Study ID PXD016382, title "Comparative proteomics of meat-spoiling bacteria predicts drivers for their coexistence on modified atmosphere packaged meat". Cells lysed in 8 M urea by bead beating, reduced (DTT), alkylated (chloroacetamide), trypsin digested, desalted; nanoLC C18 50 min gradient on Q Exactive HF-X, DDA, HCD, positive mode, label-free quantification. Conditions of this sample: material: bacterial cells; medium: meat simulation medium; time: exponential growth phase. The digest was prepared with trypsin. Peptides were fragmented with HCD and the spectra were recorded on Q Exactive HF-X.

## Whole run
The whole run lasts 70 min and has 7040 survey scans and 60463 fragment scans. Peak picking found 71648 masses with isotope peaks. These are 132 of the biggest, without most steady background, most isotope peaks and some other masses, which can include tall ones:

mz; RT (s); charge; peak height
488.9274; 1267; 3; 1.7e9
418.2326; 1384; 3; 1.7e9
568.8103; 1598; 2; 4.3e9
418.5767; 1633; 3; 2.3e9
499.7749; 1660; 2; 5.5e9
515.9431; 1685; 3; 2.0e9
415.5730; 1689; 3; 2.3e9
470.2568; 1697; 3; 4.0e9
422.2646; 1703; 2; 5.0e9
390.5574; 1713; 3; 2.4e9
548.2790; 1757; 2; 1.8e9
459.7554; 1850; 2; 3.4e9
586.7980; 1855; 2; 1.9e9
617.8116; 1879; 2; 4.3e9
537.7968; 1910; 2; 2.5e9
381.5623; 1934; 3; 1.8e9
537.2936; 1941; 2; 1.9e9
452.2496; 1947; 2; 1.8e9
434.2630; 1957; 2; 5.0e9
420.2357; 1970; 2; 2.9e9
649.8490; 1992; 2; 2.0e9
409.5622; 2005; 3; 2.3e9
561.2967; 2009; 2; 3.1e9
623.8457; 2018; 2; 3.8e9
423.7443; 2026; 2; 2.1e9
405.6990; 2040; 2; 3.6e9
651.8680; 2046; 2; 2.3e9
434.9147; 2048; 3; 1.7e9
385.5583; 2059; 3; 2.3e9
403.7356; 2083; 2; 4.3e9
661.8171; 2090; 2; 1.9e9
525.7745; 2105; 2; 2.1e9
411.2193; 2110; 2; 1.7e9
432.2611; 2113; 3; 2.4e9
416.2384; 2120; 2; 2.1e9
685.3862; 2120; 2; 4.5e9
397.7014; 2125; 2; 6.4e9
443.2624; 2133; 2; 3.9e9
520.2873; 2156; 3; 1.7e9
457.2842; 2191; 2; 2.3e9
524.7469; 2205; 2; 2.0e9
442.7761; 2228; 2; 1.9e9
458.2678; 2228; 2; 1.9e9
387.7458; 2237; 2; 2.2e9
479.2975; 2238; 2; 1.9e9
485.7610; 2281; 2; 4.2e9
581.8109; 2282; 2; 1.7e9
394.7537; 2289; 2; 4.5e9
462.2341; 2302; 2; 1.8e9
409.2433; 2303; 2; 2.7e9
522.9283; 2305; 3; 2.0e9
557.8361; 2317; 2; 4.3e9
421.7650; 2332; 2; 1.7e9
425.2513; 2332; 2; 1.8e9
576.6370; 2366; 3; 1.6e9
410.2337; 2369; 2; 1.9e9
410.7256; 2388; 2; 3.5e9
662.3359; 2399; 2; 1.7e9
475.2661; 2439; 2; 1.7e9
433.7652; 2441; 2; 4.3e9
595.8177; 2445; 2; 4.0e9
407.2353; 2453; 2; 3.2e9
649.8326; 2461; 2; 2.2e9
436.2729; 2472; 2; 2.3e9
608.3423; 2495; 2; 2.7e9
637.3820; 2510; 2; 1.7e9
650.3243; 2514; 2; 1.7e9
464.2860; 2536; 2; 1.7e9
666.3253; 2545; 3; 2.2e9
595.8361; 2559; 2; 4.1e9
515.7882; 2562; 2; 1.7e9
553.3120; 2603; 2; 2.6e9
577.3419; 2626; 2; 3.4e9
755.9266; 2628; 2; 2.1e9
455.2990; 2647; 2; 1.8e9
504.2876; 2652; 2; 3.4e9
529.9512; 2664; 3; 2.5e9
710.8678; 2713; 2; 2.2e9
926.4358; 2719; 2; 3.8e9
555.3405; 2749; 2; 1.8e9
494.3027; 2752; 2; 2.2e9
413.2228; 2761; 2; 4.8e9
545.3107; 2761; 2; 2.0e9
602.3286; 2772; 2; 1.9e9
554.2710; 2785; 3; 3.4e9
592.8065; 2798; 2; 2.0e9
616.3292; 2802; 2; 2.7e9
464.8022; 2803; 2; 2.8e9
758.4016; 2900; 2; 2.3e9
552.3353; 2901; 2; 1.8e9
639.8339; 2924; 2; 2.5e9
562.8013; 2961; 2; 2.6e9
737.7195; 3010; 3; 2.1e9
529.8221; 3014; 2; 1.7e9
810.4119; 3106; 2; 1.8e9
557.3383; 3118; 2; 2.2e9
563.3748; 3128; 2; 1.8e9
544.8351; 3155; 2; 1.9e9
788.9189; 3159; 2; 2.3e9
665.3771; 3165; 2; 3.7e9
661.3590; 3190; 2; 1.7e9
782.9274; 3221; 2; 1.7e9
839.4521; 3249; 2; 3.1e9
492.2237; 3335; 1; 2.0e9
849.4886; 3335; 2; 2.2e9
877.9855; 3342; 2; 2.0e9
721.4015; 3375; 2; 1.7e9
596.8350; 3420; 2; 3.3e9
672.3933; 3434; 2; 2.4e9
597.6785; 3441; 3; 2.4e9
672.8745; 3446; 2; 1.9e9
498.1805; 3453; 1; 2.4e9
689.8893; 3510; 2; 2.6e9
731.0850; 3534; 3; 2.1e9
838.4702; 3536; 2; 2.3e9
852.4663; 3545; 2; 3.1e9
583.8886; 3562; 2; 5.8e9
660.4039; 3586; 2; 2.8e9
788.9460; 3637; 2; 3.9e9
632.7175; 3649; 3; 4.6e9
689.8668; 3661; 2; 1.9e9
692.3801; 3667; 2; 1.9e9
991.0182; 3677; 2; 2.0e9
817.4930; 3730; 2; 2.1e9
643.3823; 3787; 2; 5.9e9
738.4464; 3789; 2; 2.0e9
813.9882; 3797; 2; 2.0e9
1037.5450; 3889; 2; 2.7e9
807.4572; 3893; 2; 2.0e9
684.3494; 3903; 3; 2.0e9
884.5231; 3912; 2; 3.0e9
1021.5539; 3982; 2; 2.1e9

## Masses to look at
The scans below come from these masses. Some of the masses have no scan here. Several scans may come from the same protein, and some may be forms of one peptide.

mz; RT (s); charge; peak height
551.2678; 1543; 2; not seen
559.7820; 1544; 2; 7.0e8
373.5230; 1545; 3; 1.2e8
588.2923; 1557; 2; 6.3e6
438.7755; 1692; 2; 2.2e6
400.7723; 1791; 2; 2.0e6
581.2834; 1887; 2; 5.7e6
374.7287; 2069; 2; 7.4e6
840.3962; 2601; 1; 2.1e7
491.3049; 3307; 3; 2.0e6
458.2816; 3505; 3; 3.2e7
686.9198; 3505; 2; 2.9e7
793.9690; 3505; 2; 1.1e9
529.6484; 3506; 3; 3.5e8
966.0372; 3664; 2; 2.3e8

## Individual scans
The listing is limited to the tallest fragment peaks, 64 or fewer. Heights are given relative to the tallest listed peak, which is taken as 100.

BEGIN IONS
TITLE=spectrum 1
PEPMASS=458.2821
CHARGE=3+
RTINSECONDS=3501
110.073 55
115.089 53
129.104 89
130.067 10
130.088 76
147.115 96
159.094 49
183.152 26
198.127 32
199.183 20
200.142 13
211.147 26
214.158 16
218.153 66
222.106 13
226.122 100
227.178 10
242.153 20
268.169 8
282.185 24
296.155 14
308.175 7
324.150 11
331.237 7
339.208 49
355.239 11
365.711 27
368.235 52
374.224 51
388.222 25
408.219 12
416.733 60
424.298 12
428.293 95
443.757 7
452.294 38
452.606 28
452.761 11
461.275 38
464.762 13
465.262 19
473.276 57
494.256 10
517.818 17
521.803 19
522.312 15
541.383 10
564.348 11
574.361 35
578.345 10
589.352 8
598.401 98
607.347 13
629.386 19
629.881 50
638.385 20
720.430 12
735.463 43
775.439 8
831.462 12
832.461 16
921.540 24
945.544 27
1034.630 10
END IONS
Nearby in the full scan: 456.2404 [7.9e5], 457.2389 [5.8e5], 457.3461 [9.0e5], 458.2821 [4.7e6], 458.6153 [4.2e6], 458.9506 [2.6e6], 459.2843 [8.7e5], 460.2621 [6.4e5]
Matched peaks: 147.115 (y1), 218.153 (y2), 331.237 (y3), 428.293 (y4), 541.383 (y5), 598.401 (y6), 735.463 (y7), 368.235 (y7 2+), 921.540 (y8), 461.275 (y8 2+), 1034.630 (y9), 517.818 (y9 2+), 574.361 (y10 2+), 638.385 (y11 2+), 226.122 (b2), 339.208 (b3), 452.294 (b4), 775.439 (b6), 388.222 (b6 2+), 832.461 (b7), 416.733 (b7 2+), 945.544 (b8), 473.276 (b8 2+), 521.803 (b9 2+), 578.345 (b10 2+), 129.104 (y1-H2O), 130.088 (y1-NH3), 200.142 (y2-H2O), 452.761 (y8-NH3 2+), 629.881 (y11-NH3 2+), 408.219 (b7-NH3 2+), 464.762 (b8-NH3 2+), 198.127 (a2), 424.298 (a4), 452.606 (prec-NH3 3+), 183.152 (int LP-CO), 199.183 (int LI-CO), 211.147 (int LP), 214.158 (int QL-CO), 227.178 (int LI), 242.153 (int QL), 268.169 (int GLP), 282.185 (int PLA), 296.155 (int WH-CO), 308.175 (int HGL), 324.150 (int WH), 355.239 (int QLI), 494.256 (int IWHG), 110.073 (Imm-H), 159.094 (Imm-W)
Best candidate: PQLIWHGLPLAK (prob. 99%)
Protein: Pyruvate dehydrogenase E1 component subunit alpha (pdhA, A0A1D2LH44)

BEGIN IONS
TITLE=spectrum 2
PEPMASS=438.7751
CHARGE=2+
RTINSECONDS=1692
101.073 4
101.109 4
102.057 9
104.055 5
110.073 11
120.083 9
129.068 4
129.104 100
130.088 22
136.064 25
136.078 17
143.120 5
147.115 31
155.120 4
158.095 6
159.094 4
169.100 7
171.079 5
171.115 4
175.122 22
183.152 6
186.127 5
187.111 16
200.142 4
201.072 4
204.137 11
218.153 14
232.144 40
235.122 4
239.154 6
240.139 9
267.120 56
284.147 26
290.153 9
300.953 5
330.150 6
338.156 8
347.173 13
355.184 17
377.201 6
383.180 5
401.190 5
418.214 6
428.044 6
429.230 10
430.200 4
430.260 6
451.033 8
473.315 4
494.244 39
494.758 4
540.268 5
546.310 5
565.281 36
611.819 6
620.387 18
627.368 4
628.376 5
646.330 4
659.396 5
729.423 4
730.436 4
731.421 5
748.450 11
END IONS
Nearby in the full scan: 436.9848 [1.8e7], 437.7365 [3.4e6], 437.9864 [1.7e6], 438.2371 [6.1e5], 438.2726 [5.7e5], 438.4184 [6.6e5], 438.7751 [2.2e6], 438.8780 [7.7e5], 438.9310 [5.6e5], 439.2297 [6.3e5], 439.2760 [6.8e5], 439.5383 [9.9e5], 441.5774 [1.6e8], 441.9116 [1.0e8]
Matched peaks: 147.115 (y1), 218.153 (y2), 473.315 (y5), 620.387 (y6), 748.450 (y7), 546.310 (b5), 659.396 (b6), 730.436 (b7), 129.104 (y1-H2O), 130.088 (y1-NH3), 200.142 (y2-H2O), 731.421 (y7-NH3), 239.154 (b2-H2O), 240.139 (b2-NH3), 101.109 (a1), 430.260 (prec-NH3 2+), 101.073 (Imm-Q), 120.083 (Imm-F)
Best candidate: KQFAAIAK (prob. 99%)
Protein: Pyruvate dehydrogenase E1 component subunit alpha (pdhA, A0A1D2LH44)

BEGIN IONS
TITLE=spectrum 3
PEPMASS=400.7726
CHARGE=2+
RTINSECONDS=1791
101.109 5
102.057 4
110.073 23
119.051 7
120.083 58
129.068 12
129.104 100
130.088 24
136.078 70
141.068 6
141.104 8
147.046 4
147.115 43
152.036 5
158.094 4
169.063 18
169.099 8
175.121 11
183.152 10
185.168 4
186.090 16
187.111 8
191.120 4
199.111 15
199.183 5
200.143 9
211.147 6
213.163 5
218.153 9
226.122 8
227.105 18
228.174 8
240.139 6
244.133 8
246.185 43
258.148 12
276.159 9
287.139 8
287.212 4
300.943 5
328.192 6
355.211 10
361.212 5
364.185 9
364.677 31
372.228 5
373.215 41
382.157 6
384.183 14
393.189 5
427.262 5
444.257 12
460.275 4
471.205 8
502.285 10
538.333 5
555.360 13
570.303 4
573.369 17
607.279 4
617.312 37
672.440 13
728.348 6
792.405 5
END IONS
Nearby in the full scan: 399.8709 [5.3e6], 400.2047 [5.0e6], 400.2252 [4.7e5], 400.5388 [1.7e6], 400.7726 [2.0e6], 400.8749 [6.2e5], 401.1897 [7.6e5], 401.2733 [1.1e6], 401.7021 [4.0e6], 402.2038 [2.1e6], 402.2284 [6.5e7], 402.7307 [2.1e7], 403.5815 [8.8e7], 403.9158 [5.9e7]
Matched peaks: 147.115 (y1), 246.185 (y2), 361.212 (y3), 573.369 (y5), 672.440 (y6), 228.174 (b2), 555.360 (b5), 129.104 (y1-H2O), 130.088 (y1-NH3), 211.147 (b2-NH3), 538.333 (b5-NH3), 101.109 (a1), 328.192 (int IVD), 427.262 (int VIVD)
Best candidate: KVIVDVK (prob. 99%)
Protein: Pyruvate dehydrogenase E1 component subunit alpha (pdhA, A0A1D2LH44)

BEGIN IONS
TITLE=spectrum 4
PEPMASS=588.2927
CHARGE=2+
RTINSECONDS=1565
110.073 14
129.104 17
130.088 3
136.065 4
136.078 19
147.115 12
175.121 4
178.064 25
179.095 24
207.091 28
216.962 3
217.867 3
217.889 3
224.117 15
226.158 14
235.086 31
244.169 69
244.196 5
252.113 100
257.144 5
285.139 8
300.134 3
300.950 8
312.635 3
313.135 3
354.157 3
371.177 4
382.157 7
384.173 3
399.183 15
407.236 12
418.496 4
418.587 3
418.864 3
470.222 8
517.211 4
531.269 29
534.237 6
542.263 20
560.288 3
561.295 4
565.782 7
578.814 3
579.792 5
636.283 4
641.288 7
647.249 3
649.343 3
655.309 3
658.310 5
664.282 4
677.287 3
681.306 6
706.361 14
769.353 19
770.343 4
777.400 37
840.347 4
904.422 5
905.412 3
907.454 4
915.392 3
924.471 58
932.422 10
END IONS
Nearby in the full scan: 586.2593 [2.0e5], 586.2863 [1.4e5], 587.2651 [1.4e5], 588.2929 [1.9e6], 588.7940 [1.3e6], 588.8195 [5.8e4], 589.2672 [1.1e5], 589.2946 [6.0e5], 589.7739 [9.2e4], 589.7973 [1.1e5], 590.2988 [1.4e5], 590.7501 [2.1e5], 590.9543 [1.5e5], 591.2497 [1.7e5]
Matched peaks: 147.115 (y1), 244.169 (y2), 407.236 (y3), 649.343 (y5), 706.361 (y6), 777.400 (y7), 924.471 (y8), 531.269 (y9 2+), 252.113 (b2), 399.183 (b3), 470.222 (b4), 641.288 (b6), 769.353 (b7), 932.422 (b8), 129.104 (y1-H2O), 130.088 (y1-NH3), 226.158 (y2-H2O), 312.635 (b6-NH3 2+), 915.392 (b8-NH3), 224.117 (a2), 904.422 (a8), 257.144 (int HF-CO), 285.139 (int HF), 300.134 (int GNQ), 110.073 (Imm-H), 136.078 (Imm-Y)
Best candidate: [Carbamidomethyl]-GHFAGNQYPK (prob. 75%); alternatively GH[Carbamidomethyl]FAGNQYPK (prob. 10%); alternatively another sequence or form (prob. 15%)
Positional isomers that this scan does not fully resolve.
Protein: Pyruvate dehydrogenase E1 component subunit alpha (pdhA, A0A1D2LH44)

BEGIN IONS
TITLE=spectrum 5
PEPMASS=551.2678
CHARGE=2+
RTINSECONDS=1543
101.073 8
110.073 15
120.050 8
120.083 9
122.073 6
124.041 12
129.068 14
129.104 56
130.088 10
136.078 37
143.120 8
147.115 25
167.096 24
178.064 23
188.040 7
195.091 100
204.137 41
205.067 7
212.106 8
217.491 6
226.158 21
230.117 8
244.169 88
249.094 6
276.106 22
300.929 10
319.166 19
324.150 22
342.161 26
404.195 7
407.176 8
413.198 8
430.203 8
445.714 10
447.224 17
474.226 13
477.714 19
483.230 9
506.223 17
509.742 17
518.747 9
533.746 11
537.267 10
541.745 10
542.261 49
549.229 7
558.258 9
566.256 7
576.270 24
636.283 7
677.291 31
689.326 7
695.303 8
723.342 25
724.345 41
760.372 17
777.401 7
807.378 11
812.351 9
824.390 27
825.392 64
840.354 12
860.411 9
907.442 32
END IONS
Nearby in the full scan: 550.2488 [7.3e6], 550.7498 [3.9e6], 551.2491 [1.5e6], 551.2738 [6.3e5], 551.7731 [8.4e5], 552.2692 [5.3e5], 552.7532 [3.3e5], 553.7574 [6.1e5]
Matched peaks: 147.115 (y1), 244.169 (y2), 760.372 (y7), 907.442 (y8), 195.091 (b2), 342.161 (b3), 413.198 (b4), 695.303 (b7), 129.104 (y1-H2O), 130.088 (y1-NH3), 226.158 (y2-H2O), 445.714 (y8-NH3 2+), 324.150 (b3-H2O), 549.229 (b6-H2O), 677.291 (b7-H2O), 840.354 (b8-H2O), 167.096 (a2), 542.261 (prec-H2O 2+), 129.068 (int AG), 101.073 (Imm-Q), 110.073 (Imm-H), 120.083 (Imm-F), 136.078 (Imm-Y)
Best candidate: GHFAGN[Ammonia-loss]QYPK (prob. 50%); alternatively GHFAGNQ[Ammonia-loss]YPK (prob. 20%); alternatively another sequence or form (prob. 30%)
Positional isomers that this scan does not fully resolve.
Protein: Pyruvate dehydrogenase E1 component subunit alpha (pdhA, A0A1D2LH44), if the peptide is right

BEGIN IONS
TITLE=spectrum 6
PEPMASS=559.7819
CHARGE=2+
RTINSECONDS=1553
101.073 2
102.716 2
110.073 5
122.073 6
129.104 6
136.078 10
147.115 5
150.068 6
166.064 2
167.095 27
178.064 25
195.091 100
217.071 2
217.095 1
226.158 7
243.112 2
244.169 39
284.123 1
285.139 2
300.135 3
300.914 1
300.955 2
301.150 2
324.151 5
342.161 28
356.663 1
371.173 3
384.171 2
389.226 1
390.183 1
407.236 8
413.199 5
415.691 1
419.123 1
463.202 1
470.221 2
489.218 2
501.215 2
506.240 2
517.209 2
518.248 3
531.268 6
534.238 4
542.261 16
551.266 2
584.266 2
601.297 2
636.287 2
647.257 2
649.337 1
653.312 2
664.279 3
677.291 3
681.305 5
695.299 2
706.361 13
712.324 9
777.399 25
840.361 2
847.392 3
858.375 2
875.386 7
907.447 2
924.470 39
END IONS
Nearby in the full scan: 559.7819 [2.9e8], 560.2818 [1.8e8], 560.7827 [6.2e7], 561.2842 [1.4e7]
Matched peaks: 147.115 (y1), 244.169 (y2), 407.236 (y3), 649.337 (y5), 706.361 (y6), 777.399 (y7), 924.470 (y8), 531.268 (y9 2+), 195.091 (b2), 342.161 (b3), 413.199 (b4), 470.221 (b5), 584.266 (b6), 712.324 (b7), 356.663 (b7 2+), 875.386 (b8), 129.104 (y1-H2O), 226.158 (y2-H2O), 389.226 (y3-H2O), 907.447 (y8-NH3), 324.151 (b3-H2O), 284.123 (b6-NH3 2+), 695.299 (b7-NH3), 167.095 (a2), 847.392 (a8), 551.266 (prec-NH3 2+), 243.112 (int NQ), 285.139 (int HF), 300.135 (int GNQ), 371.173 (int AGNQ), 390.183 (int FAGN), 463.202 (int GNQY), 101.073 (Imm-Q), 110.073 (Imm-H), 136.078 (Imm-Y)
Best candidate: GHFAGNQYPK (prob. 99%)
Protein: Pyruvate dehydrogenase E1 component subunit alpha (pdhA, A0A1D2LH44)

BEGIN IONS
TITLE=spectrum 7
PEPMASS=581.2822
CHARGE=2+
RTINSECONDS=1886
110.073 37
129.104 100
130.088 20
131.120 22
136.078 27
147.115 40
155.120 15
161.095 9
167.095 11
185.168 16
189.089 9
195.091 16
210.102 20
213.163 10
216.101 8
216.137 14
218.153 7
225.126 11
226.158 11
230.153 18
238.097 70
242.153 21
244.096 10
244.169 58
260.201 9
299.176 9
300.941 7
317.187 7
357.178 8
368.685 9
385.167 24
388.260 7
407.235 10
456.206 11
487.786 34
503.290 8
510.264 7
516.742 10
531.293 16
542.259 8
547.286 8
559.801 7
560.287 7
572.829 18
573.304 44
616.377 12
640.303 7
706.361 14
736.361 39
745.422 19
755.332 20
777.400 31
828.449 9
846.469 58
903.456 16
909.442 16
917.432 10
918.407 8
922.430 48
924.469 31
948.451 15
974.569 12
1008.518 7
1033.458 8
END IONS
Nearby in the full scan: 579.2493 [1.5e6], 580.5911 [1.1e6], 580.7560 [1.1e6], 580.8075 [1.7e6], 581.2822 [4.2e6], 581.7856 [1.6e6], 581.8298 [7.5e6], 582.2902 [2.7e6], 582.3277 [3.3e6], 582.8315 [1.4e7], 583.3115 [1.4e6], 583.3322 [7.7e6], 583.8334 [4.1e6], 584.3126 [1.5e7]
Against scan 6, the neutral mass is about 43.00 Da heavier. Recurring here: that scan's y1, y2, y3, y6, y7 and y8. Shifted by that mass: scan 6's b2 to 238.097, b3 to 385.167, b4 to 456.206, b7 to 755.332, b8 to 918.407.
Matched peaks: 147.115 (y1), 244.169 (y2), 407.235 (y3), 706.361 (y6), 777.400 (y7), 924.469 (y8), 238.097 (b2), 385.167 (b3), 456.206 (b4), 755.332 (b7), 918.407 (b8), 129.104 (y1-H2O), 130.088 (y1-NH3), 226.158 (y2-H2O), 210.102 (a2), 110.073 (Imm-H), 136.078 (Imm-Y)
Best candidate: [Carbamyl]-GHFAGNQYPK (prob. 85%); alternatively another sequence or form (prob. 15%)
Protein: Pyruvate dehydrogenase E1 component subunit alpha (pdhA, A0A1D2LH44)

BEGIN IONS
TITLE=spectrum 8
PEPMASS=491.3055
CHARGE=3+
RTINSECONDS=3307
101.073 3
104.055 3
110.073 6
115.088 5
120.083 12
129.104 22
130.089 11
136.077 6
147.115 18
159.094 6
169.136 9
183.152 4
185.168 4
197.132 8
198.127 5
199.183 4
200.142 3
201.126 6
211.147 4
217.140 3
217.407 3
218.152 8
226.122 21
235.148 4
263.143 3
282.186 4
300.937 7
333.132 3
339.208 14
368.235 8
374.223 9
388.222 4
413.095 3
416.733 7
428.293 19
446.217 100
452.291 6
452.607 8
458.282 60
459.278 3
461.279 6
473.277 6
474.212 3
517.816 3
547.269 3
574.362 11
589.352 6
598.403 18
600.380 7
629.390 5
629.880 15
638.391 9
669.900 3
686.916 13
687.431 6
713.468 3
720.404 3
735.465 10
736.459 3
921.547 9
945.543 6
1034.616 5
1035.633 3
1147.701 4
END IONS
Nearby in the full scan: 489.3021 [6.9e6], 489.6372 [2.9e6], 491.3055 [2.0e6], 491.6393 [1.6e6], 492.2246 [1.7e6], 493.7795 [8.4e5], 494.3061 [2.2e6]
Compared with scan 1, this peptide measures about 99.07 Da heavier. Recurring here: that scan's y7, y7 2+, y8, y8 2+, y9, y9 2+, y10 2+ and y11 2+.
Matched peaks: 147.115 (y1), 218.152 (y2), 428.293 (y4), 598.403 (y6), 735.465 (y7), 368.235 (y7 2+), 921.547 (y8), 461.279 (y8 2+), 1034.616 (y9), 517.816 (y9 2+), 1147.701 (y10), 574.362 (y10 2+), 638.391 (y11 2+), 686.916 (y12 2+), 458.282 (y12 3+), 197.132 (b2), 129.104 (y1-H2O), 130.089 (y1-NH3), 200.142 (y2-H2O), 201.126 (y2-NH3), 629.880 (y11-NH3 2+), 169.136 (a2), 736.459 (prec 2+), 282.186 (int PLA), 339.208 (int PQL), 452.291 (int PQLI), 101.073 (Imm-Q), 110.073 (Imm-H), 159.094 (Imm-W)
Best candidate: VPQLIWHGLPLAK (prob. 99%)
Protein: Pyruvate dehydrogenase E1 component subunit alpha (pdhA, A0A1D2LH44)

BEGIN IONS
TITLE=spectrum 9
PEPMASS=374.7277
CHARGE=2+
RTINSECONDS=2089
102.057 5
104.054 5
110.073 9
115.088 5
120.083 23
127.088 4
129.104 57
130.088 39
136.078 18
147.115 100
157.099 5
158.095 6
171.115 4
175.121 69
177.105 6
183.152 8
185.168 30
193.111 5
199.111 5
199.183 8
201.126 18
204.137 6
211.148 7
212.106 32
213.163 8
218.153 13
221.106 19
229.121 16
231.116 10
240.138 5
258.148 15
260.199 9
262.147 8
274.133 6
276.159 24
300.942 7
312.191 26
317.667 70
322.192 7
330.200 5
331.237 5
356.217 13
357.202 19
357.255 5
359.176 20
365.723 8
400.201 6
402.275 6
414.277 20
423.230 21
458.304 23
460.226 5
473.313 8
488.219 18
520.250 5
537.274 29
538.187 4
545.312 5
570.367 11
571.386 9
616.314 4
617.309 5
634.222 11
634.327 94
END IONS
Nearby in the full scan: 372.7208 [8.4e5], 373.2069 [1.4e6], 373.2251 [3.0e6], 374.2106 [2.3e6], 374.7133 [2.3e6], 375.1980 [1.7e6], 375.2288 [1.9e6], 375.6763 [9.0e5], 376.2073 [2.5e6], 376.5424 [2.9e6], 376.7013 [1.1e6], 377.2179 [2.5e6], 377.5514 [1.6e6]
Relative to scan 2, this peptide measures about 128.09 Da lighter. The peaks in common include that scan's y1, y2 and y5.
Matched peaks: 147.115 (y1), 218.153 (y2), 331.237 (y3), 402.275 (y4), 473.313 (y5), 129.104 (y1-H2O), 130.088 (y1-NH3), 201.126 (y2-NH3), 400.201 (b4-H2O), 365.723 (prec-H2O 2+), 120.083 (Imm-F)
Best candidate: QFAAIAK (prob. 98%)
Protein: Pyruvate dehydrogenase E1 component subunit alpha (pdhA, A0A1D2LH44)

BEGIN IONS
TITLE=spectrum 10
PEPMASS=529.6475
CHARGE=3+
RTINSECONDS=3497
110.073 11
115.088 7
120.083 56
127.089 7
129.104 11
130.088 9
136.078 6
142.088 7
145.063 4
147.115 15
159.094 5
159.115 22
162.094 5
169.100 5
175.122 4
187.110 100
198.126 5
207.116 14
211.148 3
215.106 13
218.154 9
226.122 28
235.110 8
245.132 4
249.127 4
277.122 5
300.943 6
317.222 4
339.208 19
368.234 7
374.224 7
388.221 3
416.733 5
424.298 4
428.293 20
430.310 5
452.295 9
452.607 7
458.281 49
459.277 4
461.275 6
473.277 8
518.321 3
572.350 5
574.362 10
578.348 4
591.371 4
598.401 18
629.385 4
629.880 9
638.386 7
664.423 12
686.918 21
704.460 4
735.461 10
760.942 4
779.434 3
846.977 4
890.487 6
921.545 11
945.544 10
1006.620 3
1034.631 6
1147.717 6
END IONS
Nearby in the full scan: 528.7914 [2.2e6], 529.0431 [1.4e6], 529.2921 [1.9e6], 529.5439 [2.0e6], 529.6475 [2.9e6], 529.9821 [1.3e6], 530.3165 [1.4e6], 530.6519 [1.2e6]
Relative to scan 8, this peptide measures about 115.03 Da heavier. The peaks in common include that scan's y8, y8 2+, y9, y10, y10 2+, y11 2+, y12 2+ and y12 3+.
Matched peaks: 147.115 (y1), 218.154 (y2), 428.293 (y4), 598.401 (y6), 735.461 (y7), 368.234 (y7 2+), 921.545 (y8), 461.275 (y8 2+), 1034.631 (y9), 1147.717 (y10), 574.362 (y10 2+), 638.386 (y11 2+), 686.918 (y12 2+), 458.281 (y12 3+), 215.106 (b2), 129.104 (y1-H2O), 130.088 (y1-NH3), 629.880 (y11-NH3 2+), 187.110 (a2), 198.126 (int PQ-CO), 211.148 (int LP), 226.122 (int PQ), 339.208 (int PQL), 452.295 (int PQLI), 110.073 (Imm-H), 159.094 (Imm-W)
Best candidate: DVPQLIWHGLPLAK (prob. 99%)
Protein: Pyruvate dehydrogenase E1 component subunit alpha (pdhA, A0A1D2LH44)

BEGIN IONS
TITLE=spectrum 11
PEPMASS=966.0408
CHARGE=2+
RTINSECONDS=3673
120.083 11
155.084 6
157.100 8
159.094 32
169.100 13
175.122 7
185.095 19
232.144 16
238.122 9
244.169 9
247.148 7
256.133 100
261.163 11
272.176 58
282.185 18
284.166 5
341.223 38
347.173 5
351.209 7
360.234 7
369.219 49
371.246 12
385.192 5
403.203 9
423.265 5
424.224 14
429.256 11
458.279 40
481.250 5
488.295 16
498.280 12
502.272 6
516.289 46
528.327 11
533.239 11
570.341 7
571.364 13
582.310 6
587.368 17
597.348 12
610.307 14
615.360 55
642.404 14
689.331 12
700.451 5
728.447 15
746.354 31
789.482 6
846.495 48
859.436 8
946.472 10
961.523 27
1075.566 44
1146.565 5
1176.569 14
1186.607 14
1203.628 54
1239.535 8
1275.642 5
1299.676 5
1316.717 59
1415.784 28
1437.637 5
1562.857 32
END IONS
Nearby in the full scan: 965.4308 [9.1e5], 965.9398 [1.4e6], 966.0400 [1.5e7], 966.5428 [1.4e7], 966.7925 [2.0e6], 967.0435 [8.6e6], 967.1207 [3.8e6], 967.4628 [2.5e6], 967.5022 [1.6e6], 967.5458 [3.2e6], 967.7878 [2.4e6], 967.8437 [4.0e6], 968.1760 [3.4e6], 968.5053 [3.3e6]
Matched peaks: 175.122 (y1), 272.176 (y2), 371.246 (y3), 458.279 (y4), 571.364 (y5), 642.404 (y6), 846.495 (y8), 961.523 (y9), 1075.566 (y10), 1203.628 (y11), 1316.717 (y12), 1415.784 (y13), 1562.857 (y14), 185.095 (b2), 256.133 (b3), 369.219 (b4), 516.289 (b5), 615.360 (b6), 728.447 (b7), 1186.607 (y11-NH3), 238.122 (b3-H2O), 351.209 (b4-H2O), 498.280 (b5-H2O), 597.348 (b6-H2O), 157.100 (a2), 341.223 (a4), 488.295 (a5), 587.368 (a6), 700.451 (a7), 169.100 (int PA), 247.148 (int FV), 261.163 (int IF), 282.185 (int PAI), 284.166 (int SVP), 360.234 (int IFV), 429.256 (int PAIF), 528.327 (int PAIFV), 120.083 (Imm-F)
Best candidate: SPAIFVIQNN[Deamidated]GFAISVPR (prob. 99%)
Protein: Pyruvate dehydrogenase E1 component subunit alpha (pdhA, A0A1D2LH44)

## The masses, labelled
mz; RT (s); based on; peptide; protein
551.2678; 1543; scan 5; GHFAGN[Ammonia-loss]QYPK (uncertain); pdhA, if the peptide is right
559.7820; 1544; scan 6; GHFAGNQYPK; pdhA
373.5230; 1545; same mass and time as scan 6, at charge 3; GHFAGNQYPK; pdhA
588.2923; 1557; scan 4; [Carbamidomethyl]-GHFAGNQYPK (site uncertain); pdhA
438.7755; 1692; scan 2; KQFAAIAK; pdhA
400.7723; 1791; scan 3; KVIVDVK; pdhA
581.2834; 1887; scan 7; [Carbamyl]-GHFAGNQYPK; pdhA
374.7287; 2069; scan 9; QFAAIAK; pdhA
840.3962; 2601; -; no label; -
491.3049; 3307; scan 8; VPQLIWHGLPLAK; pdhA
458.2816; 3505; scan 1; PQLIWHGLPLAK; pdhA
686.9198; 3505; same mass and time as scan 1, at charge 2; PQLIWHGLPLAK; pdhA
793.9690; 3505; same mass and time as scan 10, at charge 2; DVPQLIWHGLPLAK; pdhA
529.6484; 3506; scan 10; DVPQLIWHGLPLAK; pdhA
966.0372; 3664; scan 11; SPAIFVIQNN[Deamidated]GFAISVPR; pdhA

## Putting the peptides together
- Scans 1, 2, 3, 4, 6, 7, 8, 9, 10 and 11: 8 peptides of Pyruvate dehydrogenase E1 component subunit alpha (pdhA, A0A1D2LH44). These scans cover residues 7-21, 107-120, 127-136 and 196-213 of its 371 residues. Scan 5 may belong here too.